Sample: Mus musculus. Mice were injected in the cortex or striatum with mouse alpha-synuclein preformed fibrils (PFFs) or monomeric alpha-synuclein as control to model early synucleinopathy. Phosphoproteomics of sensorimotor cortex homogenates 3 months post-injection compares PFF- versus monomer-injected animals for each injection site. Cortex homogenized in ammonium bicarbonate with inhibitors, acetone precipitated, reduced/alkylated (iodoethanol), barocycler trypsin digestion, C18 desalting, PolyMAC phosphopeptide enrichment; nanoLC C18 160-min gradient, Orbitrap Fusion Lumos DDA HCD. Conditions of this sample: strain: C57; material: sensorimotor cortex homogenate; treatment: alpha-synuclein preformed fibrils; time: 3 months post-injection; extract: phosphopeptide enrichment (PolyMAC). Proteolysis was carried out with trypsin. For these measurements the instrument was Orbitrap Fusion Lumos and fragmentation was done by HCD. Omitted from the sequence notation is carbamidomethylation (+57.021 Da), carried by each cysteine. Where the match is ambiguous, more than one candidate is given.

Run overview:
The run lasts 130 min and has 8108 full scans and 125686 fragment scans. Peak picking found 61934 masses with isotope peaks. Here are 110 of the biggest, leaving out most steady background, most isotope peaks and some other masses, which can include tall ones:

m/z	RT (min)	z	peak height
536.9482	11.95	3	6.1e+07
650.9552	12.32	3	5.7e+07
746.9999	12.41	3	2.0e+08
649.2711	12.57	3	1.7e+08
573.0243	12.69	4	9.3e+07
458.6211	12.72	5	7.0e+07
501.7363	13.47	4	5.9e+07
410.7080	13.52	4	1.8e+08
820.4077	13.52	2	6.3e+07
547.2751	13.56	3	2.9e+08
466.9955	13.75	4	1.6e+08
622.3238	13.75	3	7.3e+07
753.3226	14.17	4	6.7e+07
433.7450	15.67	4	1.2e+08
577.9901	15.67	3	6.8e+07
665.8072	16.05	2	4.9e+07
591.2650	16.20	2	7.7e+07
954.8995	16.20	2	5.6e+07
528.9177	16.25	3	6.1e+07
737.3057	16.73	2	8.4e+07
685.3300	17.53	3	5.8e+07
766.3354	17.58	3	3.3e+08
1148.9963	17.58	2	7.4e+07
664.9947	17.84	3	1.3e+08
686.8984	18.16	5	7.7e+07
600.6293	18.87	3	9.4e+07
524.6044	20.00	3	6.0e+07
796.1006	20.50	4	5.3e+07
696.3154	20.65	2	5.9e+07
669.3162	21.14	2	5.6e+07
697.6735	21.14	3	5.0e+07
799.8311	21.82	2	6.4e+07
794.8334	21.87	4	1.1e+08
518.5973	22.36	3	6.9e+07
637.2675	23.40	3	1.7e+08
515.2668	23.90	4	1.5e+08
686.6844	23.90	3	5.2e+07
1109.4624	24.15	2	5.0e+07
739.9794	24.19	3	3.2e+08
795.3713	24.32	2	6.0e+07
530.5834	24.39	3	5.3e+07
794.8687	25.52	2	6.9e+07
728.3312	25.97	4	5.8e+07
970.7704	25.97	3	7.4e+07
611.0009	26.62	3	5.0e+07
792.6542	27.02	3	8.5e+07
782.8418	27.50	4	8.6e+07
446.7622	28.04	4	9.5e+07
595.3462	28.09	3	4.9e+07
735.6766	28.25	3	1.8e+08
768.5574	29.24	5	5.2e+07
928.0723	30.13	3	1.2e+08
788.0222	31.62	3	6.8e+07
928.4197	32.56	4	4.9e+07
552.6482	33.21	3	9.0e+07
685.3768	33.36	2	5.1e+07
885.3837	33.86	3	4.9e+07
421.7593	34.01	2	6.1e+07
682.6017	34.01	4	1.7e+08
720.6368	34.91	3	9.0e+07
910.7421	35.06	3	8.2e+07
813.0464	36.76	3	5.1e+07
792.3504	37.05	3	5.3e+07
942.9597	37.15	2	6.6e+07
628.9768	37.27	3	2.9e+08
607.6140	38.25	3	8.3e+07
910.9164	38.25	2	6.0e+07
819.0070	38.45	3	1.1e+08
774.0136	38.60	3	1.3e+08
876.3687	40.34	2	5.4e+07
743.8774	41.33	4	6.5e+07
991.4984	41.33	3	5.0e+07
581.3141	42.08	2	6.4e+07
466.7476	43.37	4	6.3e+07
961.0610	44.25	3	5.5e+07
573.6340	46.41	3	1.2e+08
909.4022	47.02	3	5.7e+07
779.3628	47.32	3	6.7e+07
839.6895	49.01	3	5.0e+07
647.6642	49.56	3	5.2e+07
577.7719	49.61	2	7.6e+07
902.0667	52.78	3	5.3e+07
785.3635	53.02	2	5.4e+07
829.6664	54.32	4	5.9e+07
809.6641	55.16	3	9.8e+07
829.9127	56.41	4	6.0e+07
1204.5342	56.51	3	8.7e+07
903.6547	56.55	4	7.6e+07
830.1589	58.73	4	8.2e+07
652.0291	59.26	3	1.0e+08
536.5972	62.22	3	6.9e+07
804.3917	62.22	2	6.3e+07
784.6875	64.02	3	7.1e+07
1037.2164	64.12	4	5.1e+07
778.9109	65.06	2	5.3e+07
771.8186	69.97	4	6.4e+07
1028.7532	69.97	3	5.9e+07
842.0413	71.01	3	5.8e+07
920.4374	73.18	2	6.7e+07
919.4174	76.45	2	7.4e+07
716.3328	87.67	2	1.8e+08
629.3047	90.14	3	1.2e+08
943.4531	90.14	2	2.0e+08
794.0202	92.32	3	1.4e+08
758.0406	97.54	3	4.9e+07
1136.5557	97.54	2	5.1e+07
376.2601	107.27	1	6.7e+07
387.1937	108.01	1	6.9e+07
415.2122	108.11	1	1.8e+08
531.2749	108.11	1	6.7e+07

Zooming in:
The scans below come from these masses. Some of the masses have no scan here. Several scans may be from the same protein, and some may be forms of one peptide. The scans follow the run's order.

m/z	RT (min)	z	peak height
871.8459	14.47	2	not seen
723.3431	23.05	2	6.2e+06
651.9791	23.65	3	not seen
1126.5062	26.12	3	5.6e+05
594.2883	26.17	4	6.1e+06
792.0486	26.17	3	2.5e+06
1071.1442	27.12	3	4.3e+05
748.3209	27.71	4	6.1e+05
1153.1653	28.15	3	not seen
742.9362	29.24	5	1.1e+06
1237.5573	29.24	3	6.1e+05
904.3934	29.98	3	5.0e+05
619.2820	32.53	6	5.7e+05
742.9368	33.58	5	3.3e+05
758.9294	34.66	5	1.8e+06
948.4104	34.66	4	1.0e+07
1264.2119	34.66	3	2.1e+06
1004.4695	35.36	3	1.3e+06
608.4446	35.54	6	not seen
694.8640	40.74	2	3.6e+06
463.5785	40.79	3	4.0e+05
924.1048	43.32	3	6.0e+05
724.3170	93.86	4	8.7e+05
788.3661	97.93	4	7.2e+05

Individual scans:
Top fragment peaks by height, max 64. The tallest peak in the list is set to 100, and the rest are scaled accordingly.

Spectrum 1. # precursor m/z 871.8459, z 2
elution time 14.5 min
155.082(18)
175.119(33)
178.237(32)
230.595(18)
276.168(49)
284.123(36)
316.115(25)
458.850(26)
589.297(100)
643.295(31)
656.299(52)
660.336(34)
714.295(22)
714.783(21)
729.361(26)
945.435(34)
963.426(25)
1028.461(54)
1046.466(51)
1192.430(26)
Top candidate: EADPGETS[Phospho]SEAPSETR (0.45); else EADPGETSS[Phospho]EAPSETR (0.35); else EADPGET[Phospho]SSEAPSETR (0.10)
Same sequence; the site is what is uncertain.
Protein: 1-phosphatidylinositol 4,5-bisphosphate phosphodiesterase beta-1 (Plcb1, Q9Z1B3)
Peak identities, taking the likeliest candidate: 589.297 y(5) | 276.168 y(2) | 284.123 int ADP | 660.336 y(6) | 945.435 y(9)-H3PO4 | 175.119 y(1) | 316.115 b(3) | 714.295 y(13)++ | 155.082 int PG

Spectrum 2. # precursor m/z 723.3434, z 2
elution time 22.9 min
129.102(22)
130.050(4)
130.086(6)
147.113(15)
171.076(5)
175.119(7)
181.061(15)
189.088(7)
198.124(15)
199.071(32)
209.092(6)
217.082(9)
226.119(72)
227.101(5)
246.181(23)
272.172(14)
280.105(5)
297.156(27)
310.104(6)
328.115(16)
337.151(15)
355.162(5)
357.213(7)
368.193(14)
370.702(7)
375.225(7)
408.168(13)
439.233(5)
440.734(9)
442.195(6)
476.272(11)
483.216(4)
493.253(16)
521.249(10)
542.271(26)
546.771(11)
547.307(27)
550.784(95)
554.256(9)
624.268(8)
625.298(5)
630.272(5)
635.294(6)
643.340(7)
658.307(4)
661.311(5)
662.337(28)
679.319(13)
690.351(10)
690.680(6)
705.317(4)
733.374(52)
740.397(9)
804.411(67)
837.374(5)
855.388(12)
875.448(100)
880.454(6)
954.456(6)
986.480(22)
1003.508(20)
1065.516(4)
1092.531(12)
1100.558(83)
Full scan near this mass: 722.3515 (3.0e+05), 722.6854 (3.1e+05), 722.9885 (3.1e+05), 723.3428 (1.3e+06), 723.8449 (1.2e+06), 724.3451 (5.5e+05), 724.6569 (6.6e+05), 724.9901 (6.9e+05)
Top candidate: ESEPQAAADATEVK (0.99)
Protein: Brain acid soluble protein 1 (Basp1, Q91XV3)
Peak identities: 875.448 y(9) | 550.784 y(11)++ | 1100.558 y(11) | 226.119 int PQ | 804.411 y(8) | 733.374 y(7) | 199.071 b(2)-H2O | 662.337 y(6) | 297.156 int PQA | 547.307 y(5) | 542.271 y(11)-NH3++ | 246.181 y(2) | 129.102 y(1)-H2O | 986.480 y(10)-NH3 | 1003.508 y(10) | 493.253 y(10)-H2O++ | 328.115 b(3)-H2O | 337.151 int EPQ-H2O | 147.113 y(1) | 198.124 int PQ-CO | 368.193 int PQAA | 476.272 y(4) | 217.082 b(2) | 554.256 int PQAAAD | 624.268 b(6)-H2O | 375.225 y(3) | 189.088 a(2) | 357.213 y(3)-H2O | 442.195 int SEPQ | 209.092 int EP-H2O | 130.086 y(1)-NH3 | 355.162 int EPQ | 227.101 int EP | 439.233 int PQAAA

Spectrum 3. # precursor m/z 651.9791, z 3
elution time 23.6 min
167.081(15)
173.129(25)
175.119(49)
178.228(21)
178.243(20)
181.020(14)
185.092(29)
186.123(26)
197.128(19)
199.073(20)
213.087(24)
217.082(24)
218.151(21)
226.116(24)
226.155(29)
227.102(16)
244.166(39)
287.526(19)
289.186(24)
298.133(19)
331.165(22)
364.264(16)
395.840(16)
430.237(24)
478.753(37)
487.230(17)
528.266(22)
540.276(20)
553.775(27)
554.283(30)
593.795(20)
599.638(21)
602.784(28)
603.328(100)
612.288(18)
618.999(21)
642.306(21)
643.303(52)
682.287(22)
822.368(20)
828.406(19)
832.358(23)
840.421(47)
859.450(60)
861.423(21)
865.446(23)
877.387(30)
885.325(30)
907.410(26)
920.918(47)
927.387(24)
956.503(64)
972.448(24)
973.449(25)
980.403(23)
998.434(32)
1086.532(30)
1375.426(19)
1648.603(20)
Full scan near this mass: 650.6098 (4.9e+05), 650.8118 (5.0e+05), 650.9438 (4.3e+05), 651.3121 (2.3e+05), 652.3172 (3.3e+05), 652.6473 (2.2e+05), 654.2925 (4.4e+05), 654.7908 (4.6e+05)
Top candidate: ISEDSNHGSAPPSLASDAAK (0.90)
Protein: 1-phosphatidylinositol 4,5-bisphosphate phosphodiesterase beta-1 (Plcb1, Q9Z1B3)
Peak identities: 956.503 y(10) | 859.450 y(9) | 920.918 y(19)++ | 478.753 y(10)++ | 998.434 b(10) | 877.387 y(18)++ | 173.129 a(2) | 927.387 b(9) | 430.237 y(9)++ | 289.186 y(3) | 980.403 b(10)-H2O | 218.151 y(2)

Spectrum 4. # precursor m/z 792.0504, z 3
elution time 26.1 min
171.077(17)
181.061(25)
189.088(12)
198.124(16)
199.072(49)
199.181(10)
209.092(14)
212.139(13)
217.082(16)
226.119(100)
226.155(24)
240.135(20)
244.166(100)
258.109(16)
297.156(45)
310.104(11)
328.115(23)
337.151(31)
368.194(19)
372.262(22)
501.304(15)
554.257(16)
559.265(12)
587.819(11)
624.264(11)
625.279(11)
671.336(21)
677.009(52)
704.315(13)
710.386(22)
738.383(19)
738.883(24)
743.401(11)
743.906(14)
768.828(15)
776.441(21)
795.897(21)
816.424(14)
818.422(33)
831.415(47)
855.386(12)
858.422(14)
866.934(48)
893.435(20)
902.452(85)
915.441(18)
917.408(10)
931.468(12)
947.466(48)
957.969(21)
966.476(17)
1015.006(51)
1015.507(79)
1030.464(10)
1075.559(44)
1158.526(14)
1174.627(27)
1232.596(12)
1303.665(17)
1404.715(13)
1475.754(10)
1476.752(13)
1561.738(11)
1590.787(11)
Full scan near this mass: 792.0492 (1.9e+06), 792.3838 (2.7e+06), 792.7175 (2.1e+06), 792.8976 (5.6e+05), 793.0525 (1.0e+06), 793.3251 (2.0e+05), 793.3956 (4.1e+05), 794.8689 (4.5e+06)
Compared with scan 2, the neutral mass is about 928.46 Da heavier. Recurring here: that scan's b(2). Shifted by that mass: scan 2's y(1) to 1075.559 (y(9) here), y(2) to 1174.627 (y(10) here), y(3) to 1303.665 (y(11) here), y(4) to 1404.715 (y(12) here), y(5) to 1475.754 (y(13) here).
Top candidate: ESEPQAAADATEVKESTEEKPK (0.99)
Protein: Brain acid soluble protein 1 (Basp1, Q91XV3)
Peak identities: 226.119 int PQ | 244.166 y(2) | 902.452 y(17)++ | 1015.507 y(19)++ 13C | 677.009 y(19)+++ | 1015.006 y(19)++ | 199.072 b(2)-H2O | 947.466 y(8) | 866.934 y(16)++ | 831.415 y(15)++ | 297.156 int PQA | 1075.559 y(9) | 818.422 y(7) | 1174.627 y(10) | 226.155 y(2)-H2O | 738.883 y(13)++ 13C | 328.115 b(3)-H2O | 372.262 y(3) | 795.897 y(14)++ | 957.969 y(18)-NH3++ | 893.435 y(17)-H2O++ | 368.194 int PQAA | 738.383 y(13)++ | 966.476 y(18)++ | 1303.665 y(11) | 217.082 b(2) | 198.124 int PQ-CO | 554.257 int PQAAAD | 258.109 int AAD | 501.304 y(4) | 858.422 y(16)-NH3++ | 1404.715 y(12) | 1476.752 y(13) 13C | 189.088 a(2) | 624.264 b(6)-H2O | 1590.787 y(14) | 587.819 y(10)++ | 1475.754 y(13)

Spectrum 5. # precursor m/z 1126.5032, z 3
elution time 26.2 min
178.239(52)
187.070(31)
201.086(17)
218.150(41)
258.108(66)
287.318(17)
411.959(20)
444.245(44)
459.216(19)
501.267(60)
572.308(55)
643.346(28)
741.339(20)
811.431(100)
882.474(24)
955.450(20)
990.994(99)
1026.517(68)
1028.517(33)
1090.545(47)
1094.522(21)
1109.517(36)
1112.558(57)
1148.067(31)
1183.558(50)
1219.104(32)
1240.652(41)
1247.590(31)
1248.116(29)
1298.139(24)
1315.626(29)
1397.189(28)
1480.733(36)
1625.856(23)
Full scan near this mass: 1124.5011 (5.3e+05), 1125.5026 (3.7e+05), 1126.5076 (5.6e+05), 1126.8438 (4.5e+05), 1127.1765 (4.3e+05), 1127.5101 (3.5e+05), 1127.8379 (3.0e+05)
Top candidate: AGEAS[Phospho]AESTGAADGAAPEEGEAKKTEAPAAAGPEAK (0.65); else AGEASAES[Phospho]TGAADGAAPEEGEAKKTEAPAAAGPEAK (0.30)
Same sequence; the site is what is uncertain.
Protein: Brain acid soluble protein 1 (Basp1, Q91XV3)
Peak identities, taking the likeliest candidate: 811.431 y(9) | 990.994 y(20)++ | 1026.517 y(21)++ | 258.108 b(3) | 501.267 y(5) | 1112.558 y(12) | 572.308 y(6) | 1183.558 y(25)++ | 1090.545 y(23)++ | 444.245 y(4) | 1240.652 y(13) | 218.150 y(2) | 1219.104 y(26)++ | 187.070 int GE | 1247.590 y(27)++ | 1148.067 y(24)++ | 643.346 y(7) | 1298.139 y(28)++ | 882.474 y(10) | 1625.856 y(17) | 201.086 int EA

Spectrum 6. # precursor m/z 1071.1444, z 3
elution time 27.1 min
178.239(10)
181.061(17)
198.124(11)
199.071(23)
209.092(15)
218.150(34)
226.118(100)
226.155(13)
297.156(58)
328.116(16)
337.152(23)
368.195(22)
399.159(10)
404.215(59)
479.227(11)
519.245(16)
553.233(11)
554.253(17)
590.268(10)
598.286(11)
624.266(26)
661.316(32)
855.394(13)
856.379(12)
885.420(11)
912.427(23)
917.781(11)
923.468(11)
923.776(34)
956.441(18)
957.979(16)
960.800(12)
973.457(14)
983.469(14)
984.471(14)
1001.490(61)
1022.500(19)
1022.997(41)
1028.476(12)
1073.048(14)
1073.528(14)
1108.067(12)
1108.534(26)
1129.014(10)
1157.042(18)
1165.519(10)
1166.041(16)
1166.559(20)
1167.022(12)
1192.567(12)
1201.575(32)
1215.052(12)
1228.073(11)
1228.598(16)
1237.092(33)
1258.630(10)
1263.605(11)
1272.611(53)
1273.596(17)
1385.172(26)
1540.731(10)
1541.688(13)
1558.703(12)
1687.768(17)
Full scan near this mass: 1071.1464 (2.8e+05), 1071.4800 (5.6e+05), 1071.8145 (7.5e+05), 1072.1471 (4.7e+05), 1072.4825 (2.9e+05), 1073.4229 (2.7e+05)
Top candidate: ESEPQAAADATEVKES[Phospho]TEEKPKDAADGEAK (0.45); else ESEPQAAADATEVKEST[Phospho]EEKPKDAADGEAK (0.20); else ESEPQAAADAT[Phospho]EVKESTEEKPKDAADGEAK (0.15); else ES[Phospho]EPQAAADATEVKESTEEKPKDAADGEAK (0.10)
Same sequence; the site is what is uncertain.
Protein: Brain acid soluble protein 1 (Basp1, Q91XV3)
Peak identities, taking the likeliest candidate: 1001.490 y(10) | 404.215 y(4) | 297.156 int PQA | 218.150 y(2) | 661.316 y(7) | 624.266 b(6)-H2O | 199.071 b(2)-H2O | 368.195 int PQAA | 1157.042 y(21)++ | 519.245 y(5) | 328.116 b(3)-H2O | 984.471 y(10)-NH3 | 983.469 y(10)-H2O | 1541.688 y(29)++ | 598.286 int PKDAAD | 553.233 b(5)-H2O | 1258.630 y(12)

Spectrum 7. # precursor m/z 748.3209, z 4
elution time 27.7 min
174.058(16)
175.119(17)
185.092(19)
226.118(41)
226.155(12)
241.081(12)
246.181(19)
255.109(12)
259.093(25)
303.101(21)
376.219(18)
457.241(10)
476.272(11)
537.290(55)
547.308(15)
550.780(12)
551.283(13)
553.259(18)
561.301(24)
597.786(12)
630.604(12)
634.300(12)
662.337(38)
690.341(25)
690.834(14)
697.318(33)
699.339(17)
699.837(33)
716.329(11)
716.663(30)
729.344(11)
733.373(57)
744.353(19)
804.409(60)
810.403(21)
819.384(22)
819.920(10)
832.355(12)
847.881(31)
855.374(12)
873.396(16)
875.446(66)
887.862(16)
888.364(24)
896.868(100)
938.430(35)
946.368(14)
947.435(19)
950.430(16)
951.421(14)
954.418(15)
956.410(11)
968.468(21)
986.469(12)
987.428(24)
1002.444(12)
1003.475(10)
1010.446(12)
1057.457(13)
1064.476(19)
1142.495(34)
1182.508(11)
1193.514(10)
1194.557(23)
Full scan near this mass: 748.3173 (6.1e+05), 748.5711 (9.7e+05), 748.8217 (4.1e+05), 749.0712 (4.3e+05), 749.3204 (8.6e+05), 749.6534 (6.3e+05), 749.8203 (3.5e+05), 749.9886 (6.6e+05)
Against scan 2, this peptide measures about 1544.58 Da heavier. Recurring here: that scan's y(2), y(4), y(5), y(6), y(7), y(8), y(9) and y(11)++.
Top candidate: KAEGAGTEEEGT[Phospho]PKES[Phospho]EPQAAADATEVK (0.99)
Protein: Brain acid soluble protein 1 (Basp1, Q91XV3)
Peak identities: 896.868 b(17)-H3PO4++ | 875.446 y(9) | 804.409 y(8) | 733.373 y(7) | 662.337 y(6) | 1142.495 b(12)-H3PO4 | 744.353 b(8) | 185.092 b(4)-NH3++ | 246.181 y(2) | 873.396 b(9) | 547.308 y(5) | 551.283 y(11)++ 13C | 1002.444 b(10) | 550.780 y(11)++ | 1010.446 y(19)-H3PO4++ | 476.272 y(4) | 457.241 b(5)

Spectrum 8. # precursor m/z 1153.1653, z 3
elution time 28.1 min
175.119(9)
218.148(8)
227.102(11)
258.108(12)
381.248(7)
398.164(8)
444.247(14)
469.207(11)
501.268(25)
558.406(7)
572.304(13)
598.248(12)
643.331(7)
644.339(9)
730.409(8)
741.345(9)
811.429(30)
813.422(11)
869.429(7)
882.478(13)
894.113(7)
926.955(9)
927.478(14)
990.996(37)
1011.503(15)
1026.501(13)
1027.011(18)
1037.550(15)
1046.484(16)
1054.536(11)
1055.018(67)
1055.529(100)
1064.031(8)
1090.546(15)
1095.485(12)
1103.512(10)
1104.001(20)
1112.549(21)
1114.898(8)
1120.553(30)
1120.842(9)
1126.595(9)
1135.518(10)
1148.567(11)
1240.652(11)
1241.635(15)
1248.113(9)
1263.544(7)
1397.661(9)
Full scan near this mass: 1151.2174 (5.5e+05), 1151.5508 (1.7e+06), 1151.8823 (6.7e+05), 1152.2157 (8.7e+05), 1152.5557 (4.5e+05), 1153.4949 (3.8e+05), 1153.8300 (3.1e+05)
Top candidate: AGEAS[Phospho]AES[Phospho]TGAADGAAPEEGEAKKTEAPAAAGPEAK (0.55); else AGEAS[Phospho]AEST[Phospho]GAADGAAPEEGEAKKTEAPAAAGPEAK (0.30); else AGEASAES[Phospho]T[Phospho]GAADGAAPEEGEAKKTEAPAAAGPEAK (0.15)
Same sequence; the site is what is uncertain.
Protein: Brain acid soluble protein 1 (Basp1, Q91XV3)
Peak identities, taking the likeliest candidate: 990.996 y(20)++ | 811.429 y(9) | 501.268 y(5) | 1112.549 y(12) | 1027.011 y(21)++ 13C | 1090.546 y(23)++ | 1011.503 y(11) | 444.247 y(4) | 572.304 y(6) | 882.478 y(10) | 1026.501 y(21)++ | 258.108 b(3) | 598.248 b(7)-H3PO4 | 469.207 b(6)-H3PO4 | 813.422 y(17)++ | 1240.652 y(13) | 398.164 b(5)-H3PO4 | 218.148 y(2) | 643.331 y(7) | 869.429 y(18)-NH3++

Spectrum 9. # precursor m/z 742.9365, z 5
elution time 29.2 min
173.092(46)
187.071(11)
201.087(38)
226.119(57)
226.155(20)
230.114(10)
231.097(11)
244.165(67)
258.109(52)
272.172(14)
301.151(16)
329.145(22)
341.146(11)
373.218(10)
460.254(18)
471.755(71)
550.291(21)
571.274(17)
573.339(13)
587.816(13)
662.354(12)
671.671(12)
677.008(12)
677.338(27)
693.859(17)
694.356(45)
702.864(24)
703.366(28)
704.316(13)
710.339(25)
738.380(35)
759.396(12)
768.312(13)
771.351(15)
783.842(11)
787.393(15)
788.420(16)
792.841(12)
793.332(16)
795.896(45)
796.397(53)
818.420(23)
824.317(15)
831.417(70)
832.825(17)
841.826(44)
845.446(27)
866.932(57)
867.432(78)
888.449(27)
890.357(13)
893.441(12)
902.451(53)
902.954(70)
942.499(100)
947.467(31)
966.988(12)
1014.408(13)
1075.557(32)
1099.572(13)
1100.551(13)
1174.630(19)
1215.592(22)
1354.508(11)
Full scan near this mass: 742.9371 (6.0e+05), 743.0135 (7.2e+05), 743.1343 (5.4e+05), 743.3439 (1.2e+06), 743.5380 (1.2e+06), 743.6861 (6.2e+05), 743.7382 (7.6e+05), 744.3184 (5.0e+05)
Relative to scan 4, this peptide measures about 1336.52 Da heavier. The peaks in common include scan 4's y(10), y(10)++, y(13)++, y(14)++, y(15)++, y(16)++, y(17)++ and y(19)+++.
Top candidate: AEGAGTEEEGT[Phospho]PKESEPQAAADATEVKESTEEKPK (0.65); else AEGAGT[Phospho]EEEGTPKESEPQAAADATEVKESTEEKPK (0.20); else AEGAGTEEEGTPKES[Phospho]EPQAAADATEVKESTEEKPK (0.15)
Same sequence; the site is what is uncertain.
Protein: Brain acid soluble protein 1 (Basp1, Q91XV3)
Peak identities, taking the likeliest candidate: 867.432 y(16)++ 13C | 902.954 y(17)++ 13C | 831.417 y(15)++ | 244.165 y(2) | 226.119 int PQ | 866.932 y(16)++ | 902.451 y(17)++ | 796.397 y(14)++ 13C | 258.109 b(3) | 173.092 a(2) | 694.356 y(12)-NH3++ | 795.896 y(14)++ | 841.826 b(16)++ | 201.087 b(2) | 738.380 y(13)++ | 1075.557 y(9) | 947.467 y(8) | 703.366 y(12)++ 13C | 677.338 y(19)+++ 13C | 702.864 y(12)++ | 818.420 y(7) | 329.145 b(4) | 226.155 y(2)-H2O | 1174.630 y(10) | 693.859 y(12)-H2O++ | 571.274 int PKESE | 832.825 b(16)-H2O++ | 301.151 a(4) | 587.816 y(10)++ | 890.357 b(17)++ | 1014.408 b(11)-H3PO4 | 893.441 y(17)-H2O++ | 677.008 y(19)+++ | 792.841 b(16)-H3PO4++ | 231.097 int TE | 187.071 int EG | 230.114 a(3)

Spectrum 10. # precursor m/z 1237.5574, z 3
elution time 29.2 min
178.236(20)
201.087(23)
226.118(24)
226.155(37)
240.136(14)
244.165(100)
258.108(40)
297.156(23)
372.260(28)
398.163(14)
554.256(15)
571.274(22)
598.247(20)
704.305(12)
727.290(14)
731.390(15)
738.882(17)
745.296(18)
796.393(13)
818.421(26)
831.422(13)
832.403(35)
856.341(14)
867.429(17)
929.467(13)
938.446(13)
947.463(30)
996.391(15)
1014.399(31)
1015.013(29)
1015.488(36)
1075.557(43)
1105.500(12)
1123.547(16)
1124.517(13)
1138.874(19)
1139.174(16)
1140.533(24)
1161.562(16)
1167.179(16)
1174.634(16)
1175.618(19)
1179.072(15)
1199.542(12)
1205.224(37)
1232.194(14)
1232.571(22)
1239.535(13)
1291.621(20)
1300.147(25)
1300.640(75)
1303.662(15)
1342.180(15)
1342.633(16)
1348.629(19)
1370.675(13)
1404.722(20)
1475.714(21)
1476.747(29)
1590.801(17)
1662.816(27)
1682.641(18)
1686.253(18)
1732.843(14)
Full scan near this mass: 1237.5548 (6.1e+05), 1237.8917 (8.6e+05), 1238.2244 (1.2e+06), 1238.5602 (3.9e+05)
Compared with scan 4, this peptide measures about 1336.52 Da heavier. Shared peaks include that scan's y(8), y(9), y(10), y(11), y(12), y(14), y(15)++ and y(19)++.
Top candidate: AEGAGTEEEGT[Phospho]PKESEPQAAADATEVKESTEEKPK (0.70); else AEGAGT[Phospho]EEEGTPKESEPQAAADATEVKESTEEKPK (0.25)
Same sequence; the site is what is uncertain.
Protein: Brain acid soluble protein 1 (Basp1, Q91XV3)
Peak identities, taking the likeliest candidate: 244.165 y(2) | 1075.557 y(9) | 258.108 b(3) | 226.155 y(2)-H2O | 1014.399 b(11)-H3PO4 | 947.463 y(8) | 1015.013 y(19)++ | 372.260 y(3) | 818.421 y(7) | 1300.147 y(24)++ | 226.118 int PQ | 297.156 int PQA | 201.087 b(2) | 571.274 int PKESE | 1404.722 y(12) | 1291.621 y(24)-NH3++ | 598.247 b(7)-H2O | 745.296 b(8) | 1682.641 b(16) | 1590.801 y(14) | 1174.634 y(10) | 731.390 y(6) | 1179.072 y(22)-NH3++ | 554.256 int PQAAAD | 1303.662 y(11) | 856.341 b(9)-H2O | 727.290 b(8)-H2O | 1732.843 y(16) | 929.467 y(8)-H2O | 831.422 y(15)++ | 1239.535 b(13)-H3PO4

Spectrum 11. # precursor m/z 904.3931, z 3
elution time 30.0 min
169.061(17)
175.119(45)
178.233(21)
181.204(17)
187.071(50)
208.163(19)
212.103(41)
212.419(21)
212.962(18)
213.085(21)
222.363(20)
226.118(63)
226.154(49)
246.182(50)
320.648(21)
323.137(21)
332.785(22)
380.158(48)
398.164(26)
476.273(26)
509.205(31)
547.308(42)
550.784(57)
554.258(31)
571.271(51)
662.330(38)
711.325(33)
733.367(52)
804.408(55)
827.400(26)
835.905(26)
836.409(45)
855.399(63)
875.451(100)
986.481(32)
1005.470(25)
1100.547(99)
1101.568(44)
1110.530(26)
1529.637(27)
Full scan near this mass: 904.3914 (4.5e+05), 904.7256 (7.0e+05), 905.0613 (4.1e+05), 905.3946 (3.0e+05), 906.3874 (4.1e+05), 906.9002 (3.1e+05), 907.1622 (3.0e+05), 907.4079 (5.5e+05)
Compared with scan 7, this peptide measures about 279.10 Da lighter. Recurring here: scan 7's y(2), y(4), y(5), y(6), y(7), y(8), y(9) and y(11)++.
Top candidate: EGAGTEEEGT[Phospho]PKESEPQAAADATEVK (0.50); else EGAGT[Phospho]EEEGTPKESEPQAAADATEVK (0.35)
Same sequence; the site is what is uncertain.
Protein: Brain acid soluble protein 1 (Basp1, Q91XV3)
Peak identities, taking the likeliest candidate: 875.451 y(9) | 1100.547 y(11) | 226.118 int PQ | 550.784 y(11)++ | 804.408 y(8) | 733.367 y(7) | 571.271 int PKESE | 246.182 y(2) | 187.071 b(2) | 226.154 int PK | 836.409 y(16)++ 13C | 547.308 y(5) | 662.330 y(6) | 986.481 y(10)-NH3 | 554.258 int PQAAAD | 398.164 b(5)-H2O | 827.400 y(16)-NH3++ | 476.273 y(4) | 835.905 y(16)++ | 169.061 b(2)-H2O

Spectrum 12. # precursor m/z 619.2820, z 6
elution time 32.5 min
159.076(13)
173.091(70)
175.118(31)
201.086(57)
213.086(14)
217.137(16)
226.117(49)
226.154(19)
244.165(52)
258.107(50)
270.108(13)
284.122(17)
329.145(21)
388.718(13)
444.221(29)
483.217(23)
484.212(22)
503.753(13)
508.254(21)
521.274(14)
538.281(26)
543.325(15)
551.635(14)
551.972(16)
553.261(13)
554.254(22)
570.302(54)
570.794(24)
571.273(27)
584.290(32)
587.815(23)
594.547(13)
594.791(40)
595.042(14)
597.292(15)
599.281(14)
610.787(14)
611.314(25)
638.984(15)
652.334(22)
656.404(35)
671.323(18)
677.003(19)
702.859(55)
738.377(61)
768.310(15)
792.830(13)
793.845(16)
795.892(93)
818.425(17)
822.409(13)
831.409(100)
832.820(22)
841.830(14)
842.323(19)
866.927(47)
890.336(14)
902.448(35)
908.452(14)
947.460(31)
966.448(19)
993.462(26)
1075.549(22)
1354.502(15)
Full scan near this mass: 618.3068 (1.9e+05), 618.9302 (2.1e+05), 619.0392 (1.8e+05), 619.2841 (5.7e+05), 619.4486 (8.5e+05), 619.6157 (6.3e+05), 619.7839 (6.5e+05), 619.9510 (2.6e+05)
Relative to scan 4, the neutral mass is about 1336.52 Da heavier. Shared peaks include that scan's y(9), y(10)++, y(13)++, y(14)++, y(15)++, y(16)++, y(17)++ and y(19)+++.
Top candidate: AEGAGTEEEGT[Phospho]PKESEPQAAADATEVKESTEEKPK (0.65); else AEGAGTEEEGTPKES[Phospho]EPQAAADATEVKESTEEKPK (0.20); else AEGAGT[Phospho]EEEGTPKESEPQAAADATEVKESTEEKPK (0.15)
Same sequence; the site is what is uncertain.
Protein: Brain acid soluble protein 1 (Basp1, Q91XV3)
Peak identities, taking the likeliest candidate: 831.409 y(15)++ | 795.892 y(14)++ | 173.091 a(2) | 738.377 y(13)++ | 201.086 b(2) | 702.859 y(12)++ | 244.165 y(2) | 258.107 b(3) | 226.117 int PQ | 866.927 y(16)++ | 902.448 y(17)++ | 947.460 y(8) | 538.281 y(9)++ | 587.815 y(10)++ | 652.334 y(11)++ | 554.254 int PQAAAD | 1075.549 y(9) | 832.820 b(16)-H2O++ | 329.145 b(4) | 677.003 y(19)+++ | 226.154 y(2)-H2O | 818.425 y(7) | 792.830 b(16)-H3PO4++ | 822.409 y(15)-H2O++ | 159.076 int GT

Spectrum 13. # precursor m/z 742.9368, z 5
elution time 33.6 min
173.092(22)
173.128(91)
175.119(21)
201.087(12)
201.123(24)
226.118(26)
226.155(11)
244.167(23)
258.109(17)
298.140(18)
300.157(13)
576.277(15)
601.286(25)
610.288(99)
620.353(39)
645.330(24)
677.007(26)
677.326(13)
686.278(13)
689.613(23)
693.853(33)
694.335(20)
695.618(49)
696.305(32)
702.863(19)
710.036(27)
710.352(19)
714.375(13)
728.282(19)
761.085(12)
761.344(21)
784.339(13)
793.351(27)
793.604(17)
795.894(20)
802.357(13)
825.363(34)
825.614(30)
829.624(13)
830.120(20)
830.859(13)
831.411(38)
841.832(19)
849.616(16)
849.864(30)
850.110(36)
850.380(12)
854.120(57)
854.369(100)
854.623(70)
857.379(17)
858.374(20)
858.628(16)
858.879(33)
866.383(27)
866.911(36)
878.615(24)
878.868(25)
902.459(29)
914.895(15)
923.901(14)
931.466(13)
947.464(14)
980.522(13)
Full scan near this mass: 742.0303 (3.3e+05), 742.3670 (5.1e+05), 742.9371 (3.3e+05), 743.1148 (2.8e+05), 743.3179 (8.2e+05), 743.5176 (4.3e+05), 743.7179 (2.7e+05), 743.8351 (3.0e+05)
Against scan 4, this peptide measures about 1336.52 Da heavier. Recurring here: that scan's y(2), y(8), y(14)++, y(15)++, y(17)++ and y(19)+++.
Top candidate: AEGAGTEEEGT[Phospho]PKESEPQAAADATEVKESTEEKPK (0.50); else AEGAGTEEEGTPKES[Phospho]EPQAAADATEVKESTEEKPK (0.20); else AEGAGT[Phospho]EEEGTPKESEPQAAADATEVKESTEEKPK (0.15)
Same sequence; the site is what is uncertain.
Protein: Brain acid soluble protein 1 (Basp1, Q91XV3)
Peak identities, taking the likeliest candidate: 831.411 y(15)++ | 693.853 y(12)-H2O++ | 902.459 y(17)++ | 677.007 y(19)+++ | 244.167 y(2) | 173.092 a(2) | 795.894 y(14)++ | 702.863 y(12)++ | 841.832 b(16)++ | 258.109 b(3) | 947.464 y(8) | 714.375 y(6)-NH3 | 201.087 b(2) | 226.155 y(2)-H2O

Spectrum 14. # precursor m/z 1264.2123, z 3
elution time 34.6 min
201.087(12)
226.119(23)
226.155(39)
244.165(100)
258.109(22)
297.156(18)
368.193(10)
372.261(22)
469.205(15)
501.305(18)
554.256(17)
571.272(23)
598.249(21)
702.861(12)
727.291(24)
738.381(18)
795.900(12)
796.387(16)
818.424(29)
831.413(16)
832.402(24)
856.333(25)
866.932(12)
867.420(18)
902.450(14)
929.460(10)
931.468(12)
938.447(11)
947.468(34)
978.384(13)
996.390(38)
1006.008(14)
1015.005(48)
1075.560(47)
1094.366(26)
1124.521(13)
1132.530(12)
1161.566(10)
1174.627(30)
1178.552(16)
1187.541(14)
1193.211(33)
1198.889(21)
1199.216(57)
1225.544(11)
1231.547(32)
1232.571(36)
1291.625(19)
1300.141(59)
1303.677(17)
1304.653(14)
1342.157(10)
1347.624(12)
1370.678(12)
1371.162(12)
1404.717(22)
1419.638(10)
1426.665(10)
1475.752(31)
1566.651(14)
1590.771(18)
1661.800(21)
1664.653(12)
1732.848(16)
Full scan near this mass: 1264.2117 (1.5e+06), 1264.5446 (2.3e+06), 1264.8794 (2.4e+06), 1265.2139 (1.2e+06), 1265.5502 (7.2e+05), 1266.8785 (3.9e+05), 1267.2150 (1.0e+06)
Compared with scan 4, the neutral mass is about 1416.49 Da heavier. Shared peaks include scan 4's y(13), y(13)++, y(14), y(14)++, y(15)++, y(16)++, y(17)++ and y(19)++.
Top candidate: AEGAGT[Phospho]EEEGT[Phospho]PKESEPQAAADATEVKESTEEKPK (0.95)
Protein: Brain acid soluble protein 1 (Basp1, Q91XV3)
Peak identities: 244.165 y(2) | 1300.141 y(24)++ | 1015.005 y(19)++ | 1075.560 y(9) | 226.155 y(2)-H2O | 947.468 y(8) | 1231.547 precursor-H3PO4+++ | 1475.752 y(13) | 1174.627 y(10) | 818.424 y(7) | 1094.366 b(11)-H3PO4 | 856.333 b(9)-H3PO4 | 727.291 b(8)-H3PO4 | 226.119 int PQ | 571.272 int PKESE | 1404.717 y(12) | 372.261 y(3) | 258.109 b(3) | 1661.800 y(15) | 598.249 b(7)-H3PO4 | 1291.625 y(24)-NH3++ | 1590.771 y(14) | 297.156 int PQA | 738.381 y(13)++ | 501.305 y(4) | 1303.677 y(11) | 554.256 int PQAAAD | 1178.552 y(22)-H2O++ | 1732.848 y(16) | 831.413 y(15)++ | 469.205 b(6)-H3PO4 | 1006.008 y(19)-H2O++ | 902.450 y(17)++ | 702.861 y(12)++ | 201.087 b(2) | 795.900 y(14)++ | 866.932 y(16)++ | 368.193 int PQAA | 929.460 y(8)-H2O

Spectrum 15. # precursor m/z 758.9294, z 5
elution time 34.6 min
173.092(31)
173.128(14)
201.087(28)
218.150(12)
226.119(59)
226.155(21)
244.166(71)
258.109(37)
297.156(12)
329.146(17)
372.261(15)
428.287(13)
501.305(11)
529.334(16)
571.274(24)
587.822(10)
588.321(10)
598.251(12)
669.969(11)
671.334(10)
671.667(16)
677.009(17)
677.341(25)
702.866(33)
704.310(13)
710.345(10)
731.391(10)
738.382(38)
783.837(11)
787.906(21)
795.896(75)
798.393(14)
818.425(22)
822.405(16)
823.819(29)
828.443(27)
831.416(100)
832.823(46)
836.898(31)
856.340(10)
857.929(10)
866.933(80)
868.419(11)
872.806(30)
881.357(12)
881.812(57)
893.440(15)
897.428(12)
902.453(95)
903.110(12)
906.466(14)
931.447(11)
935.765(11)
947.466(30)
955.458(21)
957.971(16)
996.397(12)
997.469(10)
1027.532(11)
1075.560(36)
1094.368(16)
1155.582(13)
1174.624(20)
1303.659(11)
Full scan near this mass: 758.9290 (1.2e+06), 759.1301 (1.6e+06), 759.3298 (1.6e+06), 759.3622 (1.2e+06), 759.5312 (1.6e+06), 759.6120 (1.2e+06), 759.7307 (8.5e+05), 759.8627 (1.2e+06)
The same neutral mass as scan 14, in a different charge state and at about the same time. Shared peaks include scan 14's y(10), y(11), y(12)++, y(13)++, y(14)++, y(15)++, y(16)++ and y(17)++.
Top candidate: AEGAGT[Phospho]EEEGT[Phospho]PKESEPQAAADATEVKESTEEKPK (0.70); else AEGAGTEEEGT[Phospho]PKES[Phospho]EPQAAADATEVKESTEEKPK (0.20); else AEGAGT[Phospho]EEEGTPKES[Phospho]EPQAAADATEVKESTEEKPK (0.10)
Same sequence; the site is what is uncertain.
Protein: Brain acid soluble protein 1 (Basp1, Q91XV3)
Peak identities, taking the likeliest candidate: 831.416 y(15)++ | 902.453 y(17)++ | 866.933 y(16)++ | 795.896 y(14)++ | 244.166 y(2) | 226.119 int PQ | 881.812 b(16)++ | 832.823 b(16)-H3PO4++ | 738.382 y(13)++ | 258.109 b(3) | 1075.560 y(9) | 702.866 y(12)++ | 173.092 a(2) | 872.806 b(16)-H2O++ | 947.466 y(8) | 201.087 b(2) | 677.341 y(19)+++ 13C | 571.274 int PKESE | 818.425 y(7) | 226.155 y(2)-H2O | 1174.624 y(10) | 329.146 b(4) | 677.009 y(19)+++ | 957.971 y(18)-NH3++ | 822.405 y(15)-H2O++ | 1094.368 b(11)-H3PO4 | 372.261 y(3) | 893.440 y(17)-H2O++ | 297.156 int PQA | 598.251 b(7)-H3PO4 | 881.357 b(17)-H3PO4++ | 1303.659 y(11) | 501.305 y(4) | 588.321 y(10)++ 13C | 587.822 y(10)++ | 856.340 b(9)-H3PO4 | 731.391 y(6) | 857.929 y(16)-H2O++

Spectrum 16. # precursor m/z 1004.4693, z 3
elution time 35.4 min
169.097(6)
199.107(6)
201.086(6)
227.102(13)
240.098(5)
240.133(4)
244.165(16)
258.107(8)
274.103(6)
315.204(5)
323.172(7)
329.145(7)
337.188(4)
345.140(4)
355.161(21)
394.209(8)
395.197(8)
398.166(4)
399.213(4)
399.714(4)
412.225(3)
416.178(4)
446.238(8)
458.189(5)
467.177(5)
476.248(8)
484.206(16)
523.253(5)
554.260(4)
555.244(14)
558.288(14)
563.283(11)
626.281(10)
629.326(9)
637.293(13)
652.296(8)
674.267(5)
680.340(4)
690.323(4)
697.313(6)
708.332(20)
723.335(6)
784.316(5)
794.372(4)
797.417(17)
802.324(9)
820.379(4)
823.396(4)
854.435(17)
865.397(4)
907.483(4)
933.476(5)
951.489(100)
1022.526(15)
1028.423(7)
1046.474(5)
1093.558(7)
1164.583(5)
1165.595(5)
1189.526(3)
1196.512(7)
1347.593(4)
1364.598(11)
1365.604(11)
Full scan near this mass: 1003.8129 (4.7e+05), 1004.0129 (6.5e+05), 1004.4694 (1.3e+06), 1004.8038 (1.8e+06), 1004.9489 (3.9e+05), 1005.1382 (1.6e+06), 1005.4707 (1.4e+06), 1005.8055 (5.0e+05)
Top candidate: SEGAAEEQPEPAPAPEQEAAAPGPAAGGEAPK (0.99)
Protein: Brain acid soluble protein 1 (Basp1, Q91XV3)
Peak identities: 951.489 y(11) | 355.161 int EQP | 854.435 y(10) | 797.417 y(9) | 244.165 y(2) | 484.206 int EEQP | 1022.526 y(12) | 555.244 int PEQEA | 558.288 y(6) | 227.102 int PE | 1365.604 b(14) 13C | 563.283 int PEPAPA | 1364.598 b(14) | 626.281 int PEQEAA | 629.326 y(7) | 802.324 b(8) | 394.209 int PGPAA | 476.248 y(11)++ | 652.296 int PAPEQE | 258.107 int EQ | 1196.512 b(12) | 323.172 int APGP | 1093.558 y(13) | 329.145 int QEA | 1028.423 b(10) | 201.086 int AE | 169.097 int PA | 274.103 b(3) | 199.107 int PE-CO | 674.267 b(7) | 523.253 int PAPEQ | 458.189 int AEEQ | 240.098 int EQ-H2O | 315.204 y(3) | 933.476 y(11)-H2O | 784.316 b(8)-H2O | 337.188 int PAPA | 345.140 b(4) | 416.178 b(5) | 398.166 b(5)-H2O | 240.133 int APA | 399.213 y(9)++

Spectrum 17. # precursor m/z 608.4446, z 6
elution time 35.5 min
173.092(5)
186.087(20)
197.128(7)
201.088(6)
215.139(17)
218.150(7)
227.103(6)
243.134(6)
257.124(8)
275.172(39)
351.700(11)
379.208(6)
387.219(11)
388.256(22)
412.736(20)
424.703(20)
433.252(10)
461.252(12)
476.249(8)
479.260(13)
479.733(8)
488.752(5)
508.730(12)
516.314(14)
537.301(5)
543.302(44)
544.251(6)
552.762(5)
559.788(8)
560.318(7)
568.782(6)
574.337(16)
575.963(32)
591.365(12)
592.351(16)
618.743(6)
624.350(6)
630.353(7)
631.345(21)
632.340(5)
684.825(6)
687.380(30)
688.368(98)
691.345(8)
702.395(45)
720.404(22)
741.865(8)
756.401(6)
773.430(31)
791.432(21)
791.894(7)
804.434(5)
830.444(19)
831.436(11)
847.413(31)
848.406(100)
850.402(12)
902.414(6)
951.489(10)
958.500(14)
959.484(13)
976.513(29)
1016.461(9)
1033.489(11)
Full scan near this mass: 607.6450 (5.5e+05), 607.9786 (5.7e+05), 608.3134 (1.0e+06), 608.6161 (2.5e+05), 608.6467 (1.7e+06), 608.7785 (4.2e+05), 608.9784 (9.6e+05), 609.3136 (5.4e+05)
Top candidate: AEPEKS[Phospho]EGAAEEQPEPAPAPEQEAAAPGPAAGGEAPK (0.60)
Protein: Brain acid soluble protein 1 (Basp1, Q91XV3), if the peptide is right
Peak identities: 951.489 y(11) | 476.249 y(11)++ | 201.088 b(2) | 173.092 a(2)
Looks chimeric with: EIVHIQAGQCGNQIGAK, charge 3, m/z 608.31; its peaks: 218.150 y(2) | 243.134 b(2) | 275.172 y(3) | 388.256 y(4) | 479.260 b(4) | 516.314 y(5) | 630.353 y(6) | 687.380 y(7) | 720.404 b(6) | 847.413 y(8)

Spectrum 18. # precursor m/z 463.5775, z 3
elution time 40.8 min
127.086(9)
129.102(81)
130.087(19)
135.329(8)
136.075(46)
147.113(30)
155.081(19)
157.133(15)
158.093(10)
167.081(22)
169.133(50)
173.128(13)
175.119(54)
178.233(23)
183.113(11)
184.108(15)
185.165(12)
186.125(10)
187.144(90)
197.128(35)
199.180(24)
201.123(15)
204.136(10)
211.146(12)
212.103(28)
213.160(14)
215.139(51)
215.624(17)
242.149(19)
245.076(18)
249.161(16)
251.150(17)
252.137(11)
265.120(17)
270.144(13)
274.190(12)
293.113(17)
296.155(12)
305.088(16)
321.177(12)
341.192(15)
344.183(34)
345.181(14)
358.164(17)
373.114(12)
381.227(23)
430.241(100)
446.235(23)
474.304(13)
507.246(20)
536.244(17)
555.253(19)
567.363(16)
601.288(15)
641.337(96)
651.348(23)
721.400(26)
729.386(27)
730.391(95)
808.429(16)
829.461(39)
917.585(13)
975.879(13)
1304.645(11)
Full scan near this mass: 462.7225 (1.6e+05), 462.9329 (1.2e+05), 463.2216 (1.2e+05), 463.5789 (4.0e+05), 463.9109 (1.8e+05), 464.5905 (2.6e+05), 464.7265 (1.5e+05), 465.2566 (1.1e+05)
Top candidate: TIEYLQPNPASR (0.99)
Protein: Endophilin-A1 (Sh3gl2, Q62420) (or a close relative)
Peak identities: 430.241 y(4) | 641.337 y(6) | 187.144 a(2) | 175.119 y(1) | 215.139 b(2) | 136.075 imm(Y) | 197.128 b(2)-H2O | 344.183 b(3) | 212.103 int PN | 507.246 b(4) | 242.149 int LQ | 215.624 y(4)++ | 265.120 int EY-CO | 293.113 int EY | 184.108 int PN-CO | 321.177 y(6)++ | 158.093 y(1)-NH3

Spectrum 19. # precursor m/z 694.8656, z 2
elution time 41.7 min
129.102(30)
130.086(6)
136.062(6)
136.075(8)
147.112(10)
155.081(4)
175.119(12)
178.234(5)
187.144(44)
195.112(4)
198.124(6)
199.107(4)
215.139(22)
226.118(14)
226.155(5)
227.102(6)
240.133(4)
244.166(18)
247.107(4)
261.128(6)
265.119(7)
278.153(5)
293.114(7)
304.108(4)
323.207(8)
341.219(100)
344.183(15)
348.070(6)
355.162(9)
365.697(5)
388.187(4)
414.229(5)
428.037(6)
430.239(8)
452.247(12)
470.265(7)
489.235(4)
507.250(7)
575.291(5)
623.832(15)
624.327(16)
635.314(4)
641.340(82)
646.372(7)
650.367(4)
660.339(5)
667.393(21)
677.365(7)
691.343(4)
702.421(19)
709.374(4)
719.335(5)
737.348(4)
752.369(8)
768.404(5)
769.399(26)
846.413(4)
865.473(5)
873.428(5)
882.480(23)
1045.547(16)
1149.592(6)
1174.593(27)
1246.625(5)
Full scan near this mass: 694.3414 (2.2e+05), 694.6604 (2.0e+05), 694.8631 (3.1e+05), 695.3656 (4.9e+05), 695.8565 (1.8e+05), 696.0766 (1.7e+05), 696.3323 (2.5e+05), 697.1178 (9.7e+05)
Same neutral mass as scan 18, at another charge. The peaks in common include scan 18's b(2), b(3), b(4), y(1), y(4) and y(6).
Top candidate: TIEYLQPNPASR (0.99)
Protein: Endophilin-A1 (Sh3gl2, Q62420) (or a close relative)
Peak identities: 641.340 y(6) | 187.144 a(2) | 1174.593 y(10) | 769.399 y(7) | 882.480 y(8) | 215.139 b(2) | 1045.547 y(9) | 344.183 b(3) | 175.119 y(1) | 752.369 y(7)-NH3 | 430.239 y(4) | 136.075 imm(Y) | 507.250 b(4) | 489.235 b(4)-H2O

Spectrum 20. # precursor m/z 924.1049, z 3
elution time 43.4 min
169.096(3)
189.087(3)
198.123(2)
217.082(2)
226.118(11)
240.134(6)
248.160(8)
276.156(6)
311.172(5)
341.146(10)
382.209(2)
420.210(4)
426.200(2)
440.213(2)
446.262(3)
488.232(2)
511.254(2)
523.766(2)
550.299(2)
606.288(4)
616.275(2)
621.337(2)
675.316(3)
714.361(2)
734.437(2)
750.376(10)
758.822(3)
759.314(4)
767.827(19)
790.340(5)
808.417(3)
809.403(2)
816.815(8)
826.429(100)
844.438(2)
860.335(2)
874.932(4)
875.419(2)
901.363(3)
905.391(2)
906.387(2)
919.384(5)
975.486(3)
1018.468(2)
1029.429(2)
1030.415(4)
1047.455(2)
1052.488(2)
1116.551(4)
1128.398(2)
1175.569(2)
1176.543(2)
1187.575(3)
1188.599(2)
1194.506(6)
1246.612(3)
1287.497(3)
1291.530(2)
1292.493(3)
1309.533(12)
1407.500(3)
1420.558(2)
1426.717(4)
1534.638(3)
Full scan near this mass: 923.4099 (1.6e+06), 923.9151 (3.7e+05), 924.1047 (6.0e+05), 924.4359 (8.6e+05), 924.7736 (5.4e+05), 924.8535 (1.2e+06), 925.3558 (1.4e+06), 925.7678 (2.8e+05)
Top candidate: APAAPAAAEPQAEAPAAAASSEQS[Phospho]VAVKE (0.40); else APAAPAAAEPQAEAPAAAAS[Phospho]SEQSVAVKE (0.25); else APAAPAAAEPQAEAPAAAASS[Phospho]EQSVAVKE (0.25)
Same sequence; the site is what is uncertain.
Protein: Brain acid soluble protein 1 (Basp1, Q91XV3)
Peak identities, taking the likeliest candidate: 750.376 b(9) | 240.134 b(3) | 276.156 y(2) | 311.172 b(4) | 1426.717 y(15)-H3PO4 | 1116.551 y(11)-H3PO4 | 446.262 y(4) | 975.486 b(11) | 169.096 b(2) | 1246.612 b(14) | 621.337 b(8) | 1175.569 b(13) | 550.299 b(7)

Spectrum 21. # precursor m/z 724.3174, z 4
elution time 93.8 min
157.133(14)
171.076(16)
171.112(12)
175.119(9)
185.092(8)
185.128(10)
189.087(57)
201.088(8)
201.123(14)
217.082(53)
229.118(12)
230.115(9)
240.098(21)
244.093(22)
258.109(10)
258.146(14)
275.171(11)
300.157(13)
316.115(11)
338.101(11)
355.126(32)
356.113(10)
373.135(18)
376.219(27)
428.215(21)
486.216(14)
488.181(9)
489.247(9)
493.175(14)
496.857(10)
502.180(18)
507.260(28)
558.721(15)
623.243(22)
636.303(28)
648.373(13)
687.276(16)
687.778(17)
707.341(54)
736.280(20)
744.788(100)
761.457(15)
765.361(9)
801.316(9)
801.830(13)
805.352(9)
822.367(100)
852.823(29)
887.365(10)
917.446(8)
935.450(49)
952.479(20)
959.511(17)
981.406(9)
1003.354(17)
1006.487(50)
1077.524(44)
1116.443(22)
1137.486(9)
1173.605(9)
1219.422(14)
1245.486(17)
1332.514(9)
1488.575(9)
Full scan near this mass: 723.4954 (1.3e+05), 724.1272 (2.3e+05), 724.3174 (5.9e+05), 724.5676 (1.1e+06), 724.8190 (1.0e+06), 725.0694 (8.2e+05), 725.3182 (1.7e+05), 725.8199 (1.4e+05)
Top candidate: SEPSS[Phospho]PDHGSSAIEQDLAALDAEMTQK (0.65); else SEPS[Phospho]SPDHGSSAIEQDLAALDAEMTQK (0.10); else SEPSSPDHGS[Phospho]SAIEQDLAALDAEMTQK (0.10); else SEPSSPDHGSS[Phospho]AIEQDLAALDAEMTQK (0.10)
Same sequence; the site is what is uncertain.
Protein: 1-phosphatidylinositol 4,5-bisphosphate phosphodiesterase beta-1 (Plcb1, Q9Z1B3)
Peak identities, taking the likeliest candidate: 822.367 y(7) | 189.087 a(2) | 707.341 y(6) | 217.082 b(2) | 1006.487 y(9) | 935.450 y(8) | 1077.524 y(10) | 355.126 int EQD-H2O | 852.823 b(16)++ | 636.303 y(5) | 507.260 y(4) | 376.219 y(3) | 244.093 int QD | 240.098 int EQ-H2O | 428.215 int QDLA | 373.135 int EQD | 258.146 y(2)-NH3 | 1219.422 b(12) | 201.123 int DL-CO | 157.133 int AI-CO | 486.216 int IEQD | 300.157 int DLA | 229.118 int DL | 275.171 y(2) | 316.115 int DAE | 185.128 int AI | 258.109 int EQ | 1332.514 b(13) | 489.247 y(4)-H2O | 230.115 int TQ | 185.092 int PS | 917.446 y(17)++ | 201.088 int AE

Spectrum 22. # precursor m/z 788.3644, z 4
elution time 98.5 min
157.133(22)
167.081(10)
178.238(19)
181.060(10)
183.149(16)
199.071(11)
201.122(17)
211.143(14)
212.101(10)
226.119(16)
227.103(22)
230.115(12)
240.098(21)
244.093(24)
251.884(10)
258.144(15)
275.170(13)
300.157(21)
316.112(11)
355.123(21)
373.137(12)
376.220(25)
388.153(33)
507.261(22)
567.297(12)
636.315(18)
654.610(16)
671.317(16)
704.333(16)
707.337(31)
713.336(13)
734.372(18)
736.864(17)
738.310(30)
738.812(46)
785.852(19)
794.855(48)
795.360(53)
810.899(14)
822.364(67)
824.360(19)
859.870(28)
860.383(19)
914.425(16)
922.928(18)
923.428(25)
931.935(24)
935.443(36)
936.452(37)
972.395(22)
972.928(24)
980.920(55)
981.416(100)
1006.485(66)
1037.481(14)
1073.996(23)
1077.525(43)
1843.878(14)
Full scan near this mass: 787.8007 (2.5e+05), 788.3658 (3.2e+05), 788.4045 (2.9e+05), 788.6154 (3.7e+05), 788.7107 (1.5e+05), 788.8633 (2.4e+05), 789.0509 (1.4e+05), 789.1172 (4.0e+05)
Top candidate: KKSEPSS[Phospho]PDHGSSAIEQDLAALDAEMTQK (0.45); else KKS[Phospho]EPSSPDHGSSAIEQDLAALDAEMTQK (0.20); else KKSEPS[Phospho]SPDHGSSAIEQDLAALDAEMTQK (0.15)
Same sequence; the site is what is uncertain.
Protein: 1-phosphatidylinositol 4,5-bisphosphate phosphodiesterase beta-1 (Plcb1, Q9Z1B3), if the peptide is right
Peak identities, taking the likeliest candidate: 981.416 b(18)++ 13C | 822.364 y(7) | 1006.485 y(9) | 980.920 b(18)++ | 795.360 b(15)++ 13C | 794.855 b(15)++ | 738.812 b(14)++ 13C | 1077.525 y(10) | 936.452 y(8) 13C | 935.443 y(8) | 707.337 y(6) | 738.310 b(14)++ | 376.220 y(3) | 931.935 b(18)-H3PO4++ | 507.261 y(4) | 972.395 b(18)-NH3++ | 355.123 int EQD-H2O | 300.157 int DLA | 785.852 b(15)-H2O++ | 824.360 b(7) | 258.144 y(2)-NH3 | 275.170 y(2) | 373.137 int EQD | 316.112 int DAE

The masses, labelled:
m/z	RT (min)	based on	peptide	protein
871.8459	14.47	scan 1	EADPGETS[Phospho]SEAPSETR (site uncertain)	Plcb1
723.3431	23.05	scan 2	ESEPQAAADATEVK	Basp1
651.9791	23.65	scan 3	ISEDSNHGSAPPSLASDAAK	Plcb1
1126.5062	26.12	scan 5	AGEAS[Phospho]AESTGAADGAAPEEGEAKKTEAPAAAGPEAK (site uncertain)	Basp1
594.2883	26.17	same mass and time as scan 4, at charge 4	ESEPQAAADATEVKESTEEKPK	Basp1
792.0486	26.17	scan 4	ESEPQAAADATEVKESTEEKPK	Basp1
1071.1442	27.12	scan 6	ESEPQAAADATEVKES[Phospho]TEEKPKDAADGEAK (site uncertain)	Basp1
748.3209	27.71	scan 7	KAEGAGTEEEGT[Phospho]PKES[Phospho]EPQAAADATEVK	Basp1
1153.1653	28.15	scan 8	AGEAS[Phospho]AES[Phospho]TGAADGAAPEEGEAKKTEAPAAAGPEAK (site uncertain)	Basp1
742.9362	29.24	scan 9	AEGAGTEEEGT[Phospho]PKESEPQAAADATEVKESTEEKPK (site uncertain)	Basp1
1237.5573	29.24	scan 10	AEGAGTEEEGT[Phospho]PKESEPQAAADATEVKESTEEKPK (site uncertain)	Basp1
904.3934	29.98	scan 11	EGAGTEEEGT[Phospho]PKESEPQAAADATEVK (site uncertain)	Basp1
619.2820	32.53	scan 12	AEGAGTEEEGT[Phospho]PKESEPQAAADATEVKESTEEKPK (site uncertain)	Basp1
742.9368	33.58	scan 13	AEGAGTEEEGT[Phospho]PKESEPQAAADATEVKESTEEKPK (site uncertain)	Basp1
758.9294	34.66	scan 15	AEGAGT[Phospho]EEEGT[Phospho]PKESEPQAAADATEVKESTEEKPK (site uncertain)	Basp1
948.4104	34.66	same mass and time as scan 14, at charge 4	AEGAGT[Phospho]EEEGT[Phospho]PKESEPQAAADATEVKESTEEKPK	Basp1
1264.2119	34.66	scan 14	AEGAGT[Phospho]EEEGT[Phospho]PKESEPQAAADATEVKESTEEKPK	Basp1
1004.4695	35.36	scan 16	SEGAAEEQPEPAPAPEQEAAAPGPAAGGEAPK	Basp1
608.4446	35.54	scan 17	AEPEKS[Phospho]EGAAEEQPEPAPAPEQEAAAPGPAAGGEAPK (uncertain)	Basp1, if the peptide is right
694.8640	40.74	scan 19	TIEYLQPNPASR	Sh3gl2 (or a close relative)
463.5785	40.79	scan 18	TIEYLQPNPASR	Sh3gl2 (or a close relative)
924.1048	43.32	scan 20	APAAPAAAEPQAEAPAAAASSEQS[Phospho]VAVKE (site uncertain)	Basp1
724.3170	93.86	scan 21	SEPSS[Phospho]PDHGSSAIEQDLAALDAEMTQK (site uncertain)	Plcb1
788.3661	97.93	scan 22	KKSEPSS[Phospho]PDHGSSAIEQDLAALDAEMTQK (only a guess)	Plcb1, if the peptide is right

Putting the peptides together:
- Scans 1, 3 and 21: 3 peptides of 1-phosphatidylinositol 4,5-bisphosphate phosphodiesterase beta-1 (Plcb1, Q9Z1B3). These scans cover residues 841-856, 978-1004 and 1173-1192 of its 1216 residues. Scan 22 may belong here too.
- Scans 2, 4, 5, 6, 7, 8, 9, 10, 11, 12, 13, 14, 15, 16 and 20: 9 peptides of Brain acid soluble protein 1 (Basp1, Q91XV3). These scans cover residues 25-68, 92-159 and 198-226 of its 226 residues. Scan 17 may belong here too.